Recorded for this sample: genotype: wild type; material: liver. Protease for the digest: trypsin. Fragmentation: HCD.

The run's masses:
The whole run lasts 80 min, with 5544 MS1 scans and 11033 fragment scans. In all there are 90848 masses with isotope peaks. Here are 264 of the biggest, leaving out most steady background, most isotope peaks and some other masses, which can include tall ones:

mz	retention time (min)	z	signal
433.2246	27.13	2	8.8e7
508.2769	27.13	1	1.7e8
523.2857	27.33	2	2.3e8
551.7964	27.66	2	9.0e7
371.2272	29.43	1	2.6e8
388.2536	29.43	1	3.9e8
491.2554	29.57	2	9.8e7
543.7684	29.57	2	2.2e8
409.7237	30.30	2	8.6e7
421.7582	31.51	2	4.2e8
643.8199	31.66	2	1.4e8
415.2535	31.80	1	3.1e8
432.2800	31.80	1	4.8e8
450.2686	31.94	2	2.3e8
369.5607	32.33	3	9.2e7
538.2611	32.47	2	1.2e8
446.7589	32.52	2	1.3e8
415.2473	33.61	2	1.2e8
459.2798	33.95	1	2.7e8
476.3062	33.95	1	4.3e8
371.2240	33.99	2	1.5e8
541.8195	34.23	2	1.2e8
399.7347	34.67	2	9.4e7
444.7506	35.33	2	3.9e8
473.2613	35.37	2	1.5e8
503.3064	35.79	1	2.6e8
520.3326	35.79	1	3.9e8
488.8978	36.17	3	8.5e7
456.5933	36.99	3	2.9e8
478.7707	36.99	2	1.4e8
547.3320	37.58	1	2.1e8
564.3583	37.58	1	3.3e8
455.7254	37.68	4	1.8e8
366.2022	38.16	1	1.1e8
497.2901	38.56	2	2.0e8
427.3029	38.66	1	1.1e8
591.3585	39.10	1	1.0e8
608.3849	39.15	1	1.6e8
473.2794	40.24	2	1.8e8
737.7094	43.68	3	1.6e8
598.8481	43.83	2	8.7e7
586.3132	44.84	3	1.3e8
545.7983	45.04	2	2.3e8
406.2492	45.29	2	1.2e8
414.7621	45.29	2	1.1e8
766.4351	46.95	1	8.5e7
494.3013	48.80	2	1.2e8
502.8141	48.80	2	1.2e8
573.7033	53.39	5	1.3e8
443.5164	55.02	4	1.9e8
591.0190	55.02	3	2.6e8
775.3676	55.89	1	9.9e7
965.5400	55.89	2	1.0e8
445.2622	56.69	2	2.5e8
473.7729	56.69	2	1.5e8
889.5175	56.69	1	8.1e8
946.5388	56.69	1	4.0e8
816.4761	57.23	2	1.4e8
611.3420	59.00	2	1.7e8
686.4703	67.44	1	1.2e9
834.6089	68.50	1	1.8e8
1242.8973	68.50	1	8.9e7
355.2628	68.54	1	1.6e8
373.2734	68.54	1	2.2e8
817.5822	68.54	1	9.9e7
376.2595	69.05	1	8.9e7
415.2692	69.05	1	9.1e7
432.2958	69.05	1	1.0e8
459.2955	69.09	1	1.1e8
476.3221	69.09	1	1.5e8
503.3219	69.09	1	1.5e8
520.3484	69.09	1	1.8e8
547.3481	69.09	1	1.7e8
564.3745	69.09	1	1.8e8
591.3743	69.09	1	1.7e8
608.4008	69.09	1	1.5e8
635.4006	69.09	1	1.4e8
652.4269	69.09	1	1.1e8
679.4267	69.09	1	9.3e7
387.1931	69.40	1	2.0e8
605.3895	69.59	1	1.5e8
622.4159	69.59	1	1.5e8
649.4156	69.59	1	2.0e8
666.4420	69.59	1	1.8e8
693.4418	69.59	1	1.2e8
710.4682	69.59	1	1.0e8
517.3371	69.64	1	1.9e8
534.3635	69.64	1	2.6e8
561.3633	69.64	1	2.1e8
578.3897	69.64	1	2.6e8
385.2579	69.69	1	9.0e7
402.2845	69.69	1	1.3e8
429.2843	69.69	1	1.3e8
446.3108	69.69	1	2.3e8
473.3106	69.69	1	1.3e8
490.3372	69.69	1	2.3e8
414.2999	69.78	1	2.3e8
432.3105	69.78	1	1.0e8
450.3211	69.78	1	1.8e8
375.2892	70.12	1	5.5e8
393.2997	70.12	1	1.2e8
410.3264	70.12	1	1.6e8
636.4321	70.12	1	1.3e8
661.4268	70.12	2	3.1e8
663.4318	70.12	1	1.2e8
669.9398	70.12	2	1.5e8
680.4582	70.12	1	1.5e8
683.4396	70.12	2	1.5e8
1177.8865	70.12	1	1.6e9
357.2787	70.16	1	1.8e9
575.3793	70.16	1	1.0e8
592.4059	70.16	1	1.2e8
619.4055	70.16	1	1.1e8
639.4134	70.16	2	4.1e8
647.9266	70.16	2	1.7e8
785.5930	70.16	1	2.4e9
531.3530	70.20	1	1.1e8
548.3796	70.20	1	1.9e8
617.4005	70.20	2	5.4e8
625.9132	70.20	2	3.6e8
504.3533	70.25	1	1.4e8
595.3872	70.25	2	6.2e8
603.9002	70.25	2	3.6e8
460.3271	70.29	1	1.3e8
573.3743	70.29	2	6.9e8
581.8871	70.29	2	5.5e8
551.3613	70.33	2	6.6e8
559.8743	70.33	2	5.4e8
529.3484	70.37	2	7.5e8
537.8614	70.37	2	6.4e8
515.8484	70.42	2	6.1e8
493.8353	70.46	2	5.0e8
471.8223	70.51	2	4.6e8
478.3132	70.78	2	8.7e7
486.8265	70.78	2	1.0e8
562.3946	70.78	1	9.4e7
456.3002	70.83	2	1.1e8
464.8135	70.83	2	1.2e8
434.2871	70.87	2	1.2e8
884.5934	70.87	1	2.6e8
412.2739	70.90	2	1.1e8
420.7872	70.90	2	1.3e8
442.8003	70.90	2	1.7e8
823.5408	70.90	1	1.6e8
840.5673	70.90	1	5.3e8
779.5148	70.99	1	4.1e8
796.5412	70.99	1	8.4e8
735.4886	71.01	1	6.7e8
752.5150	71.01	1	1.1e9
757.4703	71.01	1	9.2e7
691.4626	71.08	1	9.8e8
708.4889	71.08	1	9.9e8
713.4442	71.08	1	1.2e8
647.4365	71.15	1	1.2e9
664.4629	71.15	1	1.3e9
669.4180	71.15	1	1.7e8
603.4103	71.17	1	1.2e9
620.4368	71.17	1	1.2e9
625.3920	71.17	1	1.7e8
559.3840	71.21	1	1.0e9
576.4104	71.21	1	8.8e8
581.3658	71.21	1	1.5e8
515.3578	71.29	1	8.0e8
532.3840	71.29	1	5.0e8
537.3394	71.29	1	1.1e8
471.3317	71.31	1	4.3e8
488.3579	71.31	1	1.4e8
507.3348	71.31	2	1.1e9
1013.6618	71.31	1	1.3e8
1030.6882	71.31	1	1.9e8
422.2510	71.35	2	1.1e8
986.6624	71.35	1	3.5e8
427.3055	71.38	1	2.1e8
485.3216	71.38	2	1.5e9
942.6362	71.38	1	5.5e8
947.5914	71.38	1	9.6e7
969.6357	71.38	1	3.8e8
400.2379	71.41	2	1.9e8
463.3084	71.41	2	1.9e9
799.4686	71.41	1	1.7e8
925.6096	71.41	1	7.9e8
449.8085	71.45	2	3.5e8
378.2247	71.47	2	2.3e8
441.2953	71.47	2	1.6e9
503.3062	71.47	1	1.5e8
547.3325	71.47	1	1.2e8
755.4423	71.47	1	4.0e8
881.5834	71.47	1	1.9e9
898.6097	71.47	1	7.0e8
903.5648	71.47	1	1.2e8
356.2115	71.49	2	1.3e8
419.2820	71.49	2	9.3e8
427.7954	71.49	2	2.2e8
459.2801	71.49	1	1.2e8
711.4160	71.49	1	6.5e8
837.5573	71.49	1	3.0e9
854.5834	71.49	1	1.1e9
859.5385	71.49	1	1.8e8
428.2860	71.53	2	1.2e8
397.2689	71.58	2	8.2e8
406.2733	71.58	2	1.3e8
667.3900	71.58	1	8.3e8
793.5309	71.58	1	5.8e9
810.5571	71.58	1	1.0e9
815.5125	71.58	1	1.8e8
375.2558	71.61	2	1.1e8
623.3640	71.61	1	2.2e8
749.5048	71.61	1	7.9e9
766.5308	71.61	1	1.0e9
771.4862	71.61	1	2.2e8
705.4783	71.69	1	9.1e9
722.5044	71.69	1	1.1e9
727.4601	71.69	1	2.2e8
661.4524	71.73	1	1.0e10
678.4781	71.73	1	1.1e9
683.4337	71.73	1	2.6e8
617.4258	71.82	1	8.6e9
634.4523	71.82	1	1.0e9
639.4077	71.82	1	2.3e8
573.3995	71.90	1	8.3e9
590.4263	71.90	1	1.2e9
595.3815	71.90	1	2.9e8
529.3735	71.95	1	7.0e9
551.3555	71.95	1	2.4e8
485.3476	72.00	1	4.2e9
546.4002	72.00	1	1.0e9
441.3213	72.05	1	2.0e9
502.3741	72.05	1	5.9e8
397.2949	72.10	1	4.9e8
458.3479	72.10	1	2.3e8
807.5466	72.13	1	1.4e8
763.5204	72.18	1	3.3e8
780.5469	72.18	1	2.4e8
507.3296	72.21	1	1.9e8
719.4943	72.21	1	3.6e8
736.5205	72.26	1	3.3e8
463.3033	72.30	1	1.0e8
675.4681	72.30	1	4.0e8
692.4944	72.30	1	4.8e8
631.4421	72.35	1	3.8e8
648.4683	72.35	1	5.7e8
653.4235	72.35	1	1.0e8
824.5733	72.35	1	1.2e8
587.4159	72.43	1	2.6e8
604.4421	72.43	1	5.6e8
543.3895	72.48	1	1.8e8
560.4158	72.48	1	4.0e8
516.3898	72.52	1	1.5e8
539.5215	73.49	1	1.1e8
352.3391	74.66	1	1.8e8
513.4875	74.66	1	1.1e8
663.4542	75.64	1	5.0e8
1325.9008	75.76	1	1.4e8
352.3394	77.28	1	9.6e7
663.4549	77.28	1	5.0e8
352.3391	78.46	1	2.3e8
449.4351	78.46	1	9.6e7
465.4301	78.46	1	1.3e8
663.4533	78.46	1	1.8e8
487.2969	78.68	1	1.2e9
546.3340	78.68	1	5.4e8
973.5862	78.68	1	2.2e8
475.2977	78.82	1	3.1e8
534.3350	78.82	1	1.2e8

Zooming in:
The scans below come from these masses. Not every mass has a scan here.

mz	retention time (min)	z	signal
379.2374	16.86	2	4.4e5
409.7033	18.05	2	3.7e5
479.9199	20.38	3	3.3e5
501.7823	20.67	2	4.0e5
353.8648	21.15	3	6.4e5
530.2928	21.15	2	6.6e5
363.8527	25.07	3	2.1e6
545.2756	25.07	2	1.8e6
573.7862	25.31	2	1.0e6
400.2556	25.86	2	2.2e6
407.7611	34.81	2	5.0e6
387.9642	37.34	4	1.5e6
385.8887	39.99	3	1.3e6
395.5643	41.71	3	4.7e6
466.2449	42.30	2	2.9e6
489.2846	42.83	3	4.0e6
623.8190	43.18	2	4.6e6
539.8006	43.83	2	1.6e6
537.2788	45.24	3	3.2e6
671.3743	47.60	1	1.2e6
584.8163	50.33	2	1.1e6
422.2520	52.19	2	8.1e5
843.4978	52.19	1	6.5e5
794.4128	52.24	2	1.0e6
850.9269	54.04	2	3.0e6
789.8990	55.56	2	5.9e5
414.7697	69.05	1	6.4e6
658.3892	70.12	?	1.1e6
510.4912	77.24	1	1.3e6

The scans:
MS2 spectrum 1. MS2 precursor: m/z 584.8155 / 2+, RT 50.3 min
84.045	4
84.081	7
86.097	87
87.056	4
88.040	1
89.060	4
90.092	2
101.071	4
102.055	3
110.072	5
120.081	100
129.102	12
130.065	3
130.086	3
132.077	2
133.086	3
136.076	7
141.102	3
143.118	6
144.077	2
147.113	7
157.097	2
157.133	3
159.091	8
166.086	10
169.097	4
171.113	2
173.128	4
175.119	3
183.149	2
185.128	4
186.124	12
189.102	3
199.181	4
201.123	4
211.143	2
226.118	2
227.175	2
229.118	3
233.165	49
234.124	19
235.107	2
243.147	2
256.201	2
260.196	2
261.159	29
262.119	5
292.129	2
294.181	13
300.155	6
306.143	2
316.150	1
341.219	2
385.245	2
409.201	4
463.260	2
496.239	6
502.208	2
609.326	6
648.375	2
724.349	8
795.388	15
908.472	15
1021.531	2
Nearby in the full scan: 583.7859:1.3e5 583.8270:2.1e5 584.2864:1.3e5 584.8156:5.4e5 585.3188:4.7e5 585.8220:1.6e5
Fragment matches:
  147.113 y1
  294.181 y2
  496.239 y4
  609.326 y5
  724.349 y6
  795.388 y7
  908.472 y8
  261.159 b2
  129.102 y1-18
  130.086 y1-17
  243.147 b2-18
  233.165 a2
  157.133 internal-IA-28
  173.128 internal-IS-28
  185.128 internal-IA
  199.181 internal-LI-28
  201.123 internal-IS
  227.175 internal-LI
  229.118 internal-DI
  300.155 internal-IAD
  316.150 internal-DIS
  84.081 Imm-K-17
  86.097 Imm-L/I
  88.040 Imm-D
  120.081 Imm-F
Leading candidate: FLIADISDFK
Estimated confidence: almost certain, 99%

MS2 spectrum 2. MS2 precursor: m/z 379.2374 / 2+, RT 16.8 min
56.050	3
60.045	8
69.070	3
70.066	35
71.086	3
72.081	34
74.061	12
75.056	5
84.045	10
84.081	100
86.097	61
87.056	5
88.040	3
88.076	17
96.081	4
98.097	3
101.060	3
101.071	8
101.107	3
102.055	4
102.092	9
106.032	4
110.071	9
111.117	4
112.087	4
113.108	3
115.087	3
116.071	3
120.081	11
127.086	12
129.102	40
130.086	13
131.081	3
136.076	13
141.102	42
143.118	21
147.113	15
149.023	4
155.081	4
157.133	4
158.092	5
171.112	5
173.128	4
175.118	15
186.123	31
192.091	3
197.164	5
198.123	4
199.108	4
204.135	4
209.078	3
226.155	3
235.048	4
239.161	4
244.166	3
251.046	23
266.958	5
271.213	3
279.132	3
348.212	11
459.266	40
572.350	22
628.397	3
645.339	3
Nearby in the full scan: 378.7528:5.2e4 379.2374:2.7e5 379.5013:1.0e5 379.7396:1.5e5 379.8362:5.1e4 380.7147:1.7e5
Fragment matches:
  175.118 y1
  459.266 y4
  572.350 y5
  186.123 b2
  158.092 y1-17
  226.155 b5-18^2+
  101.107 a1
  271.213 a3
  84.081 Imm-K-17
  86.097 Imm-L/I
  87.056 Imm-N
  112.087 Imm-R-17
Leading candidate: KGLLGNR
Estimated confidence: less likely, 30%
Other possibilities: (cam)-KIGAVGR - less likely, 25%
The evidence is split between these peptides.

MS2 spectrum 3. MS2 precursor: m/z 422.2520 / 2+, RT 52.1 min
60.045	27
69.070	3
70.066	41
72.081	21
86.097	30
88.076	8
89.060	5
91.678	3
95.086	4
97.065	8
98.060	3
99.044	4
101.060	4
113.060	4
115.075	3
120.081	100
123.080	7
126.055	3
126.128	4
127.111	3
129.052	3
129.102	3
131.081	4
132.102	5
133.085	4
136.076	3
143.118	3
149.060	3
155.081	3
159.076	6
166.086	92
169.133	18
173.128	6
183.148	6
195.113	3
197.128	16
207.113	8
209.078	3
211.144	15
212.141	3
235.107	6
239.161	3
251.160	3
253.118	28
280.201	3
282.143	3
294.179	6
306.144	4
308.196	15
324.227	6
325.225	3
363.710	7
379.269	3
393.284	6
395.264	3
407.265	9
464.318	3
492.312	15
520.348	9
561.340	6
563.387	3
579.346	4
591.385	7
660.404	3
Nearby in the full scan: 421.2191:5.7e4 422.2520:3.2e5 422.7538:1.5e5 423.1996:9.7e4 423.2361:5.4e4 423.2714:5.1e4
Fragment matches:
  166.086 y1
  253.118 y2
  197.128 b2
  294.179 b3
  407.265 b4
  520.348 b5
  591.385 b6
  235.107 y2-18
  306.144 y3-18
  660.404 b7-18
  169.133 a2
  379.269 a4
  563.387 a6
  131.081 internal-AS-28
  159.076 internal-AS
  183.148 internal-PL-28
  195.113 internal-PP
  211.144 internal-PL
  308.196 internal-PPL
  324.227 internal-PLI
  395.264 internal-PLIA
  579.346 internal-PPLIAS
  60.045 Imm-S
  70.066 Imm-P
  72.081 Imm-V
  86.097 Imm-L/I
  120.081 Imm-F
Leading candidate: VPPLIASF
Estimated confidence: almost certain, 99%

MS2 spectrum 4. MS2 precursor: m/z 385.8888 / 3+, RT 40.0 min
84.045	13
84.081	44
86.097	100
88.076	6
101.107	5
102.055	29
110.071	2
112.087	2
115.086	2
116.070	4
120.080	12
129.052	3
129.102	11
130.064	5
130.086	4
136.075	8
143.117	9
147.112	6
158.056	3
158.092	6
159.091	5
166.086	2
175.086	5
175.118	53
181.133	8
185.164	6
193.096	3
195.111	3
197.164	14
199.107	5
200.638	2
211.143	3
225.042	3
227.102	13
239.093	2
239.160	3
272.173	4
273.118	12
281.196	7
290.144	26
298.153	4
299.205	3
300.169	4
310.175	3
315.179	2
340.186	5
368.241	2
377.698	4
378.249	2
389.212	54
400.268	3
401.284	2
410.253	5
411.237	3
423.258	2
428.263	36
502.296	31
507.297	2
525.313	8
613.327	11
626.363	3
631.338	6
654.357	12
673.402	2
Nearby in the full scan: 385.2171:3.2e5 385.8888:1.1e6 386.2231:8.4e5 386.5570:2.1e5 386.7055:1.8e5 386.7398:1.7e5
Fragment matches:
  175.118 y1
  290.144 y2
  389.212 y3
  195.111 y3^2+
  502.296 y4
  631.338 y5
  315.179 b2
  158.092 b2^2+
  428.263 b3
  525.313 b4
  654.357 b5
  273.118 y2-17
  613.327 y5-18
  298.153 b2-17
  410.253 b3-18
  411.237 b3-17
  101.107 a1
  400.268 a3
  626.363 a5
  199.107 internal-PE-28
  211.143 internal-LP
  227.102 internal-PE
  272.173 internal-WL-28
  300.169 internal-WL
  340.186 internal-LPE
  84.045 Imm-E-18
  84.081 Imm-K-17
  86.097 Imm-L/I
  102.055 Imm-E
  112.087 Imm-R-17
  159.091 Imm-W
Leading candidate: KWLPELVDR
Estimated confidence: almost certain, 99%

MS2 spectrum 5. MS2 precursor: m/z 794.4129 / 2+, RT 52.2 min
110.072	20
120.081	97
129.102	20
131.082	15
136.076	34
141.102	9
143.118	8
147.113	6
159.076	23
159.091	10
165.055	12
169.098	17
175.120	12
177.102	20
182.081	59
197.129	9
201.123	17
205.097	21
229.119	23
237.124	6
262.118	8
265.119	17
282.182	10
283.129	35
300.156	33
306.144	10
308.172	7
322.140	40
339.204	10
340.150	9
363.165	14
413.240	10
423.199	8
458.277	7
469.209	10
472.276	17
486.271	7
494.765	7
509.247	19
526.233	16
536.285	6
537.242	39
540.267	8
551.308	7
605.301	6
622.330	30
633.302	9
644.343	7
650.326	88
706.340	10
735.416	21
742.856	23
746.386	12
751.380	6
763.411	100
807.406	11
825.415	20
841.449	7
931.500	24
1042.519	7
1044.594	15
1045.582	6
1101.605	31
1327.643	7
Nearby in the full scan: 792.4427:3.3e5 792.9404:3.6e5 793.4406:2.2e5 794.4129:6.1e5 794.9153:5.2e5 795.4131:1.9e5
Fragment matches:
  182.081 y1
  283.129 y2
  340.150 y3
  825.415 y8
  537.242 b5
  650.326 b6
  763.411 b7
  931.500 b9
  1044.594 b10
  1101.605 b11
  551.308 b11^2+
  265.119 y2-18
  322.140 y3-18
  469.209 y4-18
  526.233 y5-18
  807.406 y8-18
  633.302 b6-17
  746.386 b7-17
  644.343 b13-18^2+
  509.247 a5
  622.330 a6
  735.416 a7
  131.082 internal-GT-28
  141.102 internal-PA-28
  159.076 internal-GT
  169.098 internal-PA
  177.102 internal-GF-28
  205.097 internal-GF
  262.118 internal-GFG
  282.182 internal-IPA
  306.144 internal-FGT
  308.172 internal-GHL
  339.204 internal-PALG
  363.165 internal-GFGT
  423.199 internal-DGHL
  486.271 internal-PALGF
  110.072 Imm-H
  120.081 Imm-F
  136.076 Imm-Y
Leading candidate: LNDGHLIPALGFGTY
Estimated confidence: almost certain, 98%

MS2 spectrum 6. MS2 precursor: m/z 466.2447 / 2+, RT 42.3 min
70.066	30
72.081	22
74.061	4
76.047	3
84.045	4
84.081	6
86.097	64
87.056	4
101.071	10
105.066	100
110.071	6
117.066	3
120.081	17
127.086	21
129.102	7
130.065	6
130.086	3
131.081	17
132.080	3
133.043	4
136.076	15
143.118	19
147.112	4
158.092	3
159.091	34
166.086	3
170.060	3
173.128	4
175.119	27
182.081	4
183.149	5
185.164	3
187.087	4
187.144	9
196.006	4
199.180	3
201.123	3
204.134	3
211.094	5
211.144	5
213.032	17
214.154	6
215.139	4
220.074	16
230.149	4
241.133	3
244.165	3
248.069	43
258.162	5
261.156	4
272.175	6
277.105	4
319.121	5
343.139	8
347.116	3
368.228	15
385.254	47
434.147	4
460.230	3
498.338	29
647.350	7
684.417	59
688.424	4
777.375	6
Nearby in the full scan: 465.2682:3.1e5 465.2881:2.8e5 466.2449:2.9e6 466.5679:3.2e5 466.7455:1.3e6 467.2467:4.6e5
Fragment matches:
  175.119 y1
  385.254 y3
  498.338 y4
  684.417 y5
  248.069 b2
  434.147 b3
  158.092 y1-17
  368.228 y3-17
  220.074 a2
  183.149 internal-LP-28
  211.144 internal-LP
  319.121 internal-C(cam)W-28
  347.116 internal-C(cam)W
  70.066 Imm-P
  86.097 Imm-L/I
  133.043 Imm-C(cam)
  159.091 Imm-W
Leading candidate: SC(cam)WLPLR
Estimated confidence: highly likely, 85%

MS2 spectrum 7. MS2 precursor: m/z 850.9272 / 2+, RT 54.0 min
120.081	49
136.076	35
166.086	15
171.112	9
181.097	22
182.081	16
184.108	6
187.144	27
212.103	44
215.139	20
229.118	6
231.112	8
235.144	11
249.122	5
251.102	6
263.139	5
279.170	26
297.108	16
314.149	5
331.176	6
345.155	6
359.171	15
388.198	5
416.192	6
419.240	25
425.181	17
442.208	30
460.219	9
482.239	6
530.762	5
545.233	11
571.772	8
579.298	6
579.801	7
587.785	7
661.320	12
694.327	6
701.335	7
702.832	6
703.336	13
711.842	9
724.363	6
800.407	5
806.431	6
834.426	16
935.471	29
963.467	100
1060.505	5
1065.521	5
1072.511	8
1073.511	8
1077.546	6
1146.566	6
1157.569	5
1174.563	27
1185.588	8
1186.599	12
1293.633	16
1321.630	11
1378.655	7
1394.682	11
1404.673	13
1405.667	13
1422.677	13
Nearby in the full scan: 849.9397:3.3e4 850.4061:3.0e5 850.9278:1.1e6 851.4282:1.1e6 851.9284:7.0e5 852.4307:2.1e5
Fragment matches:
  166.086 y1
  279.170 y2
  263.139 b2
  419.240 b3
  834.426 b8
  963.467 b9
  482.239 b9^2+
  530.762 b10^2+
  1174.563 b11
  587.785 b11^2+
  1321.630 b12
  661.320 b12^2+
  1422.677 b13
  711.842 b13^2+
  1404.673 b13-18
  702.832 b13-18^2+
  703.336 b13-17^2+
  235.144 a2
  806.431 a8
  935.471 a9
  1146.566 a11
  1293.633 a12
  1394.682 a13
  184.108 internal-PN-28
  187.144 internal-TL-28
  212.103 internal-PN
  215.139 internal-TL
  231.112 internal-FT-18
  249.122 internal-FT
  359.171 internal-PNF
  416.192 internal-PGGGF
  460.219 internal-PNFT
  545.233 internal-PGGGFE
  120.081 Imm-F
  136.076 Imm-Y
  1405.667 b13-18 isotope
Leading candidate: YVRPGGGFEPNFTLF
Estimated confidence: almost certain, 99%

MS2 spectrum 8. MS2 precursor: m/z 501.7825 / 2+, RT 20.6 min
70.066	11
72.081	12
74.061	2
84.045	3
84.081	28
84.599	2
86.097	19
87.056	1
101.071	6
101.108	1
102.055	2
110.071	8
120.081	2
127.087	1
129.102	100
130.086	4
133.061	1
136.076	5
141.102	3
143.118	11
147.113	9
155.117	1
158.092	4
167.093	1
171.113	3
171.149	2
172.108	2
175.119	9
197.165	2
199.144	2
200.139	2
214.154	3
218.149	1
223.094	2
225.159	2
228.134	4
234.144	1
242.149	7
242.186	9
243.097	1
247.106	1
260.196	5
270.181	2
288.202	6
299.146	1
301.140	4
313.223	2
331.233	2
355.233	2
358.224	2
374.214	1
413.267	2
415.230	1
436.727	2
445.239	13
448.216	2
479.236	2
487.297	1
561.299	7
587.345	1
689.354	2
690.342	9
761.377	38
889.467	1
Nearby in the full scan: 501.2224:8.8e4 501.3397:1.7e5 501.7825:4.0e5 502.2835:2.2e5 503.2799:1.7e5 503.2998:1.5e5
Fragment matches:
  175.119 y1
  288.202 y2
  561.299 y5
  690.342 y6
  761.377 y7
  889.467 y8
  445.239 y8^2+
  242.186 b2
  313.223 b3
  158.092 y1-17
  436.727 y8-17^2+
  225.159 b2-17
  84.045 Imm-E-18
  84.081 Imm-K-17
  86.097 Imm-L/I
  101.108 Imm-K
  102.055 Imm-E
Leading candidate: LKAEGSEIR
Estimated confidence: almost certain, 98%

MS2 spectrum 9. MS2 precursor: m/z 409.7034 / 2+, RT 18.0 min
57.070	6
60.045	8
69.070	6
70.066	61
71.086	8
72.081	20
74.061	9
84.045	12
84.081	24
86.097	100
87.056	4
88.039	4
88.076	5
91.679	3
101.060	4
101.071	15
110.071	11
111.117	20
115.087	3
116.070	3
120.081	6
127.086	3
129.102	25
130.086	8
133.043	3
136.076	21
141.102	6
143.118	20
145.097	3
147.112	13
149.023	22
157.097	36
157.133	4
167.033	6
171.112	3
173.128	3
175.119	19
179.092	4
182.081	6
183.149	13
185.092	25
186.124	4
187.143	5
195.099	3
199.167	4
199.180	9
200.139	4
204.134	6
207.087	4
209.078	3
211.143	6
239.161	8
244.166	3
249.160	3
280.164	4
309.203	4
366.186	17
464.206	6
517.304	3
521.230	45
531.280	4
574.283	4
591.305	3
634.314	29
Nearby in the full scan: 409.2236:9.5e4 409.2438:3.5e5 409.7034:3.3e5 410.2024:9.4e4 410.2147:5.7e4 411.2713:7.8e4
Fragment matches:
  175.119 y1
  464.206 y4
  521.230 y5
  634.314 y6
  366.186 y7^2+
  185.092 b2
  280.164 b3-18
  60.045 a1
  157.097 a2
  143.118 internal-LG-28
  171.112 internal-LG
  183.149 internal-PL-28
  211.143 internal-PL
  70.066 Imm-P
  86.097 Imm-L/I
  88.039 Imm-D
Leading candidate: SPLGSSDR
Estimated confidence: almost certain, 99%

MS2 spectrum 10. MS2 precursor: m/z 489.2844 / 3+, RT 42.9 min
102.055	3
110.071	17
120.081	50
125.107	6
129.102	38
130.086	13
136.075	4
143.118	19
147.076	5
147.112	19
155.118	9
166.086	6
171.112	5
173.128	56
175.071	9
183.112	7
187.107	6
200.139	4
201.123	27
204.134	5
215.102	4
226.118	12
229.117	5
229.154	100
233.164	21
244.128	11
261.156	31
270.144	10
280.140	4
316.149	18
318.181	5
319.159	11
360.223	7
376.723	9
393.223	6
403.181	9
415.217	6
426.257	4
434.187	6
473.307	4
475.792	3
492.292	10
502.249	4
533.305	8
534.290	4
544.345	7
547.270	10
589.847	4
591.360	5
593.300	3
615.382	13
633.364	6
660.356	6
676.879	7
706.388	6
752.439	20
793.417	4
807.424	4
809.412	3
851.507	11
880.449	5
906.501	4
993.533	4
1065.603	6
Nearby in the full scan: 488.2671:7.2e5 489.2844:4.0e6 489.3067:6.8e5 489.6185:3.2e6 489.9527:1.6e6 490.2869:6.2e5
Fragment matches:
  147.112 y1
  261.156 y2
  360.223 y3
  473.307 y4
  544.345 y5
  615.382 y6
  752.439 y7
  376.723 y7^2+
  851.507 y8
  426.257 y8^2+
  475.792 y9^2+
  1065.603 y10
  533.305 y10^2+
  589.847 y11^2+
  633.364 y12^2+
  676.879 y13^2+
  201.123 b2
  993.533 b10
  129.102 y1-18
  130.086 y1-17
  244.128 y2-17
  183.112 b2-18
  270.144 b3-18
  173.128 a2
  147.076 internal-SS-28
  175.071 internal-SS
  187.107 internal-DV-28
  215.102 internal-DV
  229.117 internal-LD
  280.140 internal-HAA
  316.149 internal-SLD
  393.223 internal-HAAL
  403.181 internal-SSLD
  415.217 internal-SLDV
  110.071 Imm-H
Leading candidate: LSSLDVVHAALVNK
Estimated confidence: almost certain, 99%

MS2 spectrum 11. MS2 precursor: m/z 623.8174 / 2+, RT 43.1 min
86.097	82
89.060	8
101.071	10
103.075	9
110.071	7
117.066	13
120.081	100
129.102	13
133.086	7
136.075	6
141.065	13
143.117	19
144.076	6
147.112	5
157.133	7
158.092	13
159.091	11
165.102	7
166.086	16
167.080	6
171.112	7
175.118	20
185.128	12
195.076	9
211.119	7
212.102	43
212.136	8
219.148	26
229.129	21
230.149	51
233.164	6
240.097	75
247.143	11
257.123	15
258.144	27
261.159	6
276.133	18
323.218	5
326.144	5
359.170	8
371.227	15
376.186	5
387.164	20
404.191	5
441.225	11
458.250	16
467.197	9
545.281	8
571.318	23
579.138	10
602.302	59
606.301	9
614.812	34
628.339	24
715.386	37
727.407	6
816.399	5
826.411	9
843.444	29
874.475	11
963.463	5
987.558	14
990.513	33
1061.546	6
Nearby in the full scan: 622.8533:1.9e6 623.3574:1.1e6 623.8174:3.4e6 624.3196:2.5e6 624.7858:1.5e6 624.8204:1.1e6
Fragment matches:
  175.118 y1
  458.250 y3
  545.281 y4
  602.302 y5
  715.386 y6
  843.444 y7
  990.513 y8
  1061.546 y9
  257.123 b2
  404.191 b3
  441.225 y3-17
  826.411 y7-17
  240.097 b2-17
  387.164 b3-17
  158.092 a1
  229.129 a2
  614.812 precursor-18^2+
  143.117 internal-IG-28
  171.112 internal-IG
  258.144 internal-IGS
  276.133 internal-FQ
  86.097 Imm-L/I
  101.071 Imm-Q
  120.081 Imm-F
  159.091 Imm-W
Leading candidate: (cam)-QAFQIGSPWR
Estimated confidence: highly likely, 85%

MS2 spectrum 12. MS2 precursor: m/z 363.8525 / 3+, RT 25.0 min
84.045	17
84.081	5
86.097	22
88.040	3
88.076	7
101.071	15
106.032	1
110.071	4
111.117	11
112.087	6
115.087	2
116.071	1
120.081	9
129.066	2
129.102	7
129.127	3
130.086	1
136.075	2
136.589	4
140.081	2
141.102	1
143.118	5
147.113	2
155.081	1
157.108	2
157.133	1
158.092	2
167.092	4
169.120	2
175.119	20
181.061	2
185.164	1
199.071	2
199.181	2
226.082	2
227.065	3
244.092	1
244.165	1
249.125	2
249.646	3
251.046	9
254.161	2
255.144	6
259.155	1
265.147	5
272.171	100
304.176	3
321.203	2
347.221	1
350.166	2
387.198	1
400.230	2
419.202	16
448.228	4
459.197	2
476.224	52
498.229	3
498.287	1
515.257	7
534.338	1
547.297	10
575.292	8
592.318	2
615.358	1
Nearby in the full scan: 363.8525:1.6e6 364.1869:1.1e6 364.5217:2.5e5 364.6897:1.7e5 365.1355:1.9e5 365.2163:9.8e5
Fragment matches:
  175.119 y1
  272.171 y2
  136.589 y2^2+
  387.198 y3
  515.257 y4
  304.176 b2
  419.202 b3
  476.224 b4
  575.292 b5
  157.108 y1-18
  158.092 y1-17
  254.161 y2-18
  255.144 y2-17
  498.229 y4-17
  249.125 y4-18^2+
  459.197 b4-17
  448.228 a4
  547.297 a5
  244.092 internal-QD
  84.045 Imm-Q-17
  88.040 Imm-D
  101.071 Imm-Q
  112.087 Imm-R-17
  120.081 Imm-F
Leading candidate: RFDGVQDPR
Estimated confidence: almost certain, 99%

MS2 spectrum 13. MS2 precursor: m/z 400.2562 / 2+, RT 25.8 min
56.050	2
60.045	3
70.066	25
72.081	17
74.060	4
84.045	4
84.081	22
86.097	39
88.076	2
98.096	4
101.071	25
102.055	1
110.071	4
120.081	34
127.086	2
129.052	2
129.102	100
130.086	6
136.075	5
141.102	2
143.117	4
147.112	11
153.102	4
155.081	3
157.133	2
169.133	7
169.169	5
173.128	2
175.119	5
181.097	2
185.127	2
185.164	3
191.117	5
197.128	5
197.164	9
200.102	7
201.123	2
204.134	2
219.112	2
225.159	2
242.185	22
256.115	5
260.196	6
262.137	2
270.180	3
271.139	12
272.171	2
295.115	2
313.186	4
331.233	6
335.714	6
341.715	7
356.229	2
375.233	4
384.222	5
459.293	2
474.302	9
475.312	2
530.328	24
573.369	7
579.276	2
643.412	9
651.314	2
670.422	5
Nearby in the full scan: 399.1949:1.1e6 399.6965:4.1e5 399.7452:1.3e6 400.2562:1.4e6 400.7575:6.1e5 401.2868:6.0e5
Fragment matches:
  147.112 y1
  260.196 y2
  331.233 y3
  459.293 y4
  530.328 y5
  270.180 b3
  129.102 y1-18
  130.086 y1-17
  242.185 a3
  271.139 internal-AAQ
  313.186 internal-QAL
  384.222 internal-AQAL
  72.081 Imm-V
  84.045 Imm-Q-17
  84.081 Imm-K-17
  86.097 Imm-L/I
  101.071 Imm-Q
Leading candidate: VVAAQALK
Estimated confidence: almost certain, 98%

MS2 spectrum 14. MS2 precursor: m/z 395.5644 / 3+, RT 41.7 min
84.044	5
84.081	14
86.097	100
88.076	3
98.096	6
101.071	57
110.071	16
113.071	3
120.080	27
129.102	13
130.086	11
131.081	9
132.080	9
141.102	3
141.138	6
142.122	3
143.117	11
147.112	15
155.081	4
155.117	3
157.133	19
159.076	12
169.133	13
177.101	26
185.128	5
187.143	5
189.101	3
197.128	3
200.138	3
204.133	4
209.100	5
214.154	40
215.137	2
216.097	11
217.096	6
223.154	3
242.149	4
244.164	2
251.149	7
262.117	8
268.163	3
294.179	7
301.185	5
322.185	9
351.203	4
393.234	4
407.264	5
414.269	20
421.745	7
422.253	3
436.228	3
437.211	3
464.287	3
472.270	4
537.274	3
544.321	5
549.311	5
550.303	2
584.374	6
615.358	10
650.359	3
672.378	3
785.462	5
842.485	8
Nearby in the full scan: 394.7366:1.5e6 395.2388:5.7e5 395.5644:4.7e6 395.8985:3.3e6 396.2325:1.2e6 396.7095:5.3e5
Fragment matches: -
Leading candidate: unassigned

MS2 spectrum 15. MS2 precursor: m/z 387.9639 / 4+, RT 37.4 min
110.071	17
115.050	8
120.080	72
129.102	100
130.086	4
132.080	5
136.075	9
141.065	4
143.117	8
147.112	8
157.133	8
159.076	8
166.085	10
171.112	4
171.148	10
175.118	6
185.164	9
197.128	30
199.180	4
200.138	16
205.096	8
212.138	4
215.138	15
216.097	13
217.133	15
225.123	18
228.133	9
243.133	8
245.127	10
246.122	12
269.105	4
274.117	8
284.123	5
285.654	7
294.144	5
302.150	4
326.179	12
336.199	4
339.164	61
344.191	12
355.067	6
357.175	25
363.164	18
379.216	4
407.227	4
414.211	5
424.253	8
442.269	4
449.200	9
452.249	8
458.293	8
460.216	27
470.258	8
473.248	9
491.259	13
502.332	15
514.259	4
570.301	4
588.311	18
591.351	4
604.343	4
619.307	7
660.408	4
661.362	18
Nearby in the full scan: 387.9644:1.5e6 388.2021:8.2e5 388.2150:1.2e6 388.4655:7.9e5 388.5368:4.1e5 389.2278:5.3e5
Fragment matches: -
Leading candidate: unassigned

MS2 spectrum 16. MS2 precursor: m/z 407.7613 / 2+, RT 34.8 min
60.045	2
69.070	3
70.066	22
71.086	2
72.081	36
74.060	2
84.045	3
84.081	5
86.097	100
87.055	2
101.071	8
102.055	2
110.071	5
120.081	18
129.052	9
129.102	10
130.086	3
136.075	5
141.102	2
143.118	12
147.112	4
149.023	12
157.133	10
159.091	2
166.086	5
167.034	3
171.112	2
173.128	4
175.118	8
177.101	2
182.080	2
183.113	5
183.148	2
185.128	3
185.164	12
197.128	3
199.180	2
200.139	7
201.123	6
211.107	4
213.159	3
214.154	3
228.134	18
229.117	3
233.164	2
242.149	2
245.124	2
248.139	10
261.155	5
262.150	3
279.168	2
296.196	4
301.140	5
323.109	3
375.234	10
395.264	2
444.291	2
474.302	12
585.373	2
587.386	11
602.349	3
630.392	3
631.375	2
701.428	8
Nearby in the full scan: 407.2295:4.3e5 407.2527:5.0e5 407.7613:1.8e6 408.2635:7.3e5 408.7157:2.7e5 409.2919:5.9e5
Fragment matches:
  175.118 y1
  262.150 y2
  375.234 y3
  474.302 y4
  587.386 y5
  701.428 y6
  228.134 b2
  245.124 y2-17
  211.107 b2-17
  200.139 a2
  173.128 internal-LS-28
  183.113 internal-LS-18
  185.164 internal-IV-28
  201.123 internal-LS
  213.159 internal-IV
  60.045 Imm-S
  72.081 Imm-V
  86.097 Imm-L/I
  87.055 Imm-N
Leading candidate: INIVLSR
Estimated confidence: highly likely, 85%

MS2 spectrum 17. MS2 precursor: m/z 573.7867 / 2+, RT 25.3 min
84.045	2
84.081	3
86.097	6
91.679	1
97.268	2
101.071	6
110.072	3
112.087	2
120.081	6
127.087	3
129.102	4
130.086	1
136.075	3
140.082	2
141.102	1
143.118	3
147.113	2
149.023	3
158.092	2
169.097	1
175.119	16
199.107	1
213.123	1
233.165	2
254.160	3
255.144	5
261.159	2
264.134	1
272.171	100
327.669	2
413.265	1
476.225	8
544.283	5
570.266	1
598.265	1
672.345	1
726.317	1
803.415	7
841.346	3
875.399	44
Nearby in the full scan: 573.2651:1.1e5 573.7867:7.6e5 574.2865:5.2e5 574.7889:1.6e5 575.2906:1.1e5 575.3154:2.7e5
Fragment matches: -
Leading candidate: unidentified

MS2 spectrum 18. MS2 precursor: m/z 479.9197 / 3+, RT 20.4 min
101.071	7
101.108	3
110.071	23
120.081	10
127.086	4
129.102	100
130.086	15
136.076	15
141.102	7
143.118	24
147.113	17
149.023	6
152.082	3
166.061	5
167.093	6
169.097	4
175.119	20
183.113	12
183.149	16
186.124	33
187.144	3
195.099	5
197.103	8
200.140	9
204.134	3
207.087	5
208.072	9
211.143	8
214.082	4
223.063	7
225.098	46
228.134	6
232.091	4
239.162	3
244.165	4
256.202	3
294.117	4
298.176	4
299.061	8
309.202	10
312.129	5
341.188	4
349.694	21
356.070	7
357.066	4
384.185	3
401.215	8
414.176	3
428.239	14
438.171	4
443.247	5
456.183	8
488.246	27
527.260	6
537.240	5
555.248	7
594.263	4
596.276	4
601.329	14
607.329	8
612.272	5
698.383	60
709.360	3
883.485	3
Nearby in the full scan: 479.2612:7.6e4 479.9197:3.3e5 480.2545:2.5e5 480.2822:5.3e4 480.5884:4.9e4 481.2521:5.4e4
Fragment matches:
  175.119 y1
  401.215 y3
  488.246 y4
  601.329 y5
  698.383 y6
  349.694 y6^2+
  607.329 y12^2+
  225.098 b2
  312.129 b3
  456.183 b5
  555.248 b6
  612.272 b7
  384.185 y3-17
  207.087 b2-18
  294.117 b3-18
  438.171 b5-18
  537.240 b6-18
  594.263 b7-18
  197.103 a2
  183.149 internal-PL-28
  186.124 internal-GK
  211.143 internal-PL
  214.082 internal-SSG-18
  232.091 internal-SSG
  298.176 internal-PLS
  101.108 Imm-K
  110.071 Imm-H
Leading candidate: SHSSGVGKPLSPER
Estimated confidence: almost certain, 99%

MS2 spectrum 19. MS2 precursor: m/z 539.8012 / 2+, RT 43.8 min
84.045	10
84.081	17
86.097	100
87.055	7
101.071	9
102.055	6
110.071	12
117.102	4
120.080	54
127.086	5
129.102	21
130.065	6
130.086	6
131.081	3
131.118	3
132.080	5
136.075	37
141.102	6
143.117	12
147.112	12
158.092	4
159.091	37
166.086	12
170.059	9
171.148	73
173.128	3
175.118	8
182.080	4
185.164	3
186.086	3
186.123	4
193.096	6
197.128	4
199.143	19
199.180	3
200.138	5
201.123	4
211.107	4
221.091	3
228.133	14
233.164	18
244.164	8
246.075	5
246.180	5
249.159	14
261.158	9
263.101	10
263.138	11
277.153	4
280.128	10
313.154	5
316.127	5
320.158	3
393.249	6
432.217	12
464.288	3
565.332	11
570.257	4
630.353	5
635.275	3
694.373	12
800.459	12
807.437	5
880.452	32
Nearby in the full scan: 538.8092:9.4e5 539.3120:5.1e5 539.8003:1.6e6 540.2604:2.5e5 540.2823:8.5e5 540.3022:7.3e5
Fragment matches:
  147.112 y1
  246.180 y2
  393.249 y3
  464.288 y4
  565.332 y5
  694.373 y6
  880.452 y7
  199.143 b2
  129.102 y1-18
  130.086 y1-17
  432.217 y7-17^2+
  171.148 a2
  320.158 internal-TAF
  84.045 Imm-E-18
  84.081 Imm-K-17
  102.055 Imm-E
  120.080 Imm-F
  159.091 Imm-W
Leading candidate: VVWETAFVK
Estimated confidence: almost certain, 99%

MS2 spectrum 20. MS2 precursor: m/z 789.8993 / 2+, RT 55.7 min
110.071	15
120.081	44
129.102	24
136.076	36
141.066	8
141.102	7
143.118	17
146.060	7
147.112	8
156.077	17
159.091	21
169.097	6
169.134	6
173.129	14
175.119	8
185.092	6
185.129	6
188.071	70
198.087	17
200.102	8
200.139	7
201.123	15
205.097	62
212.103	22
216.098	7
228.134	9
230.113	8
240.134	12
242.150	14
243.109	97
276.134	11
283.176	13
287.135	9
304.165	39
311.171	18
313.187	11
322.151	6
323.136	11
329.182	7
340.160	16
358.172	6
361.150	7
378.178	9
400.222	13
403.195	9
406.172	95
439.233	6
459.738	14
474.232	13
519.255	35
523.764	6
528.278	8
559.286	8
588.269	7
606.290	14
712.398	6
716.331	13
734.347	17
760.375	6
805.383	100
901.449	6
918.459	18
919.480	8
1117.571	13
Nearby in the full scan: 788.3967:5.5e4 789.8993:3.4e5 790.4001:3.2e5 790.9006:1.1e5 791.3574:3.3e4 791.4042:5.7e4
Fragment matches:
  205.097 y1
  304.165 y2
  243.109 b2
  406.172 b3
  519.255 b4
  606.290 b5
  734.347 b6
  805.383 b7
  918.459 b8
  1117.571 b10
  716.331 b6-18
  901.449 b8-17
  378.178 a3
  173.129 internal-LS-28
  185.129 internal-AL
  198.087 internal-SQ-18
  200.102 internal-QA
  201.123 internal-LS
  212.103 internal-AGT-18
  216.098 internal-SQ
  230.113 internal-AGT
  242.150 internal-LQ
  287.135 internal-SQA
  311.171 internal-LSQ-18
  313.187 internal-QAL
  329.182 internal-LSQ
  358.172 internal-QAGT
  400.222 internal-LSQA
  136.076 Imm-Y
  159.091 Imm-W
Leading candidate: (cam)-ANYLSQALQAGTVW
Estimated confidence: more likely than not, 75%

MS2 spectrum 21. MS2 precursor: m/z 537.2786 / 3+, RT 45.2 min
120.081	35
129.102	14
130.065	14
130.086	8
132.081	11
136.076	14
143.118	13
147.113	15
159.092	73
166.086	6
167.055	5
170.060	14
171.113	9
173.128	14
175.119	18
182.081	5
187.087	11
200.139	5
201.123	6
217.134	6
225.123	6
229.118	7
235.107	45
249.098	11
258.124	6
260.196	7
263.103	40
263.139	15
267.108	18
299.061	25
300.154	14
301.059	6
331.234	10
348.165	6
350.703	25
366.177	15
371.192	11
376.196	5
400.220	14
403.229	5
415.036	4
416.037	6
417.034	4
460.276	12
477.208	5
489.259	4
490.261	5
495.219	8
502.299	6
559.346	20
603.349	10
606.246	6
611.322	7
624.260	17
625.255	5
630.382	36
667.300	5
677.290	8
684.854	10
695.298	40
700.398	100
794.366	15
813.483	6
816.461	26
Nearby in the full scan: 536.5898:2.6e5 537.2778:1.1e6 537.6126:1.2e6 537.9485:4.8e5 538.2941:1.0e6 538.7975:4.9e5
Fragment matches:
  147.113 y1
  260.196 y2
  331.234 y3
  460.276 y4
  559.346 y5
  630.382 y6
  816.461 y7
  267.108 b2
  366.177 b3
  495.219 b4
  624.260 b5
  695.298 b6
  794.366 b7
  129.102 y1-18
  130.086 y1-17
  400.220 y7-17^2+
  249.098 b2-18
  348.165 b3-18
  477.208 b4-18
  606.246 b5-18
  677.290 b6-18
  667.300 a6
  300.154 internal-EAV
  371.192 internal-AVEA
  159.092 Imm-W
Leading candidate: EHVEEAVWAVEALK
Estimated confidence: almost certain, 99%

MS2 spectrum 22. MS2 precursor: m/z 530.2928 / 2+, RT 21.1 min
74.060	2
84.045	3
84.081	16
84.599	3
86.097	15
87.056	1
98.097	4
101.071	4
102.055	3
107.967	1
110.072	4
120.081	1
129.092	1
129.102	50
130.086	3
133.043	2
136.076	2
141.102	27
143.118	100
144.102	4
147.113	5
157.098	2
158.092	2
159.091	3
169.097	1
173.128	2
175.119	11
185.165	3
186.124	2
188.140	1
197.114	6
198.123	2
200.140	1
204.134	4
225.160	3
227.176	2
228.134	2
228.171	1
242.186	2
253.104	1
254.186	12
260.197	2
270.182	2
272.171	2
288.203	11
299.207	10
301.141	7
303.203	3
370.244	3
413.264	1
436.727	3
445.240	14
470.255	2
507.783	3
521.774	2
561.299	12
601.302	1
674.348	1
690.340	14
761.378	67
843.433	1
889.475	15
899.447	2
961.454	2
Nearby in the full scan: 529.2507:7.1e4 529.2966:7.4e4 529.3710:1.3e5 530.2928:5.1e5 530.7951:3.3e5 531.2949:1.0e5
Compared with scan 8, this peptide measures about 57.02 Da heavier. Shared peaks include that scan's y1, y2, y5, y6, y7, y8 and y8^2+. Shifted by that mass: that scan's b2 to 299.207, b3 to 370.244.
Fragment matches:
  175.119 y1
  288.203 y2
  561.299 y5
  690.340 y6
  761.378 y7
  889.475 y8
  445.240 y8^2+
  299.207 b2
  370.244 b3
  158.092 y1-17
  436.727 y8-17^2+
  143.118 a1
  521.774 precursor-17^2+
  200.140 internal-KA
  84.045 Imm-E-18
  84.081 Imm-K-17
  86.097 Imm-L/I
  102.055 Imm-E
Leading candidate: (cam)-LKAEGSEIR
Estimated confidence: highly likely, 85%

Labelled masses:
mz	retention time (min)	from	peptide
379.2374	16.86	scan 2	KGLLGNR (only a guess)
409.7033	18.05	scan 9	SPLGSSDR
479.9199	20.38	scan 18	SHSSGVGKPLSPER
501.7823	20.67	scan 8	LKAEGSEIR
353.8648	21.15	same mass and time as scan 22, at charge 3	(cam)-LKAEGSEIR
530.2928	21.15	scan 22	(cam)-LKAEGSEIR
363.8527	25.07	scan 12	RFDGVQDPR
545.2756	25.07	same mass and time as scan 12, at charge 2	RFDGVQDPR
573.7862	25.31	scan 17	no label
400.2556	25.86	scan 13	VVAAQALK
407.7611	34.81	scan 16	INIVLSR
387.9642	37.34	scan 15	no label
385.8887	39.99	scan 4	KWLPELVDR
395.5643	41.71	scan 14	no label
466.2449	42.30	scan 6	SC(cam)WLPLR
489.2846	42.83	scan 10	LSSLDVVHAALVNK
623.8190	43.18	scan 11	(cam)-QAFQIGSPWR
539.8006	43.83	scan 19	VVWETAFVK
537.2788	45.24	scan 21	EHVEEAVWAVEALK
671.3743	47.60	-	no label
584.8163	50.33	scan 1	FLIADISDFK
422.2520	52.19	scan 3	VPPLIASF
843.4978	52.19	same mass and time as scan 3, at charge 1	VPPLIASF
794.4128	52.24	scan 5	LNDGHLIPALGFGTY
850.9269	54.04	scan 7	YVRPGGGFEPNFTLF
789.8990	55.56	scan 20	(cam)-ANYLSQALQAGTVW (uncertain)
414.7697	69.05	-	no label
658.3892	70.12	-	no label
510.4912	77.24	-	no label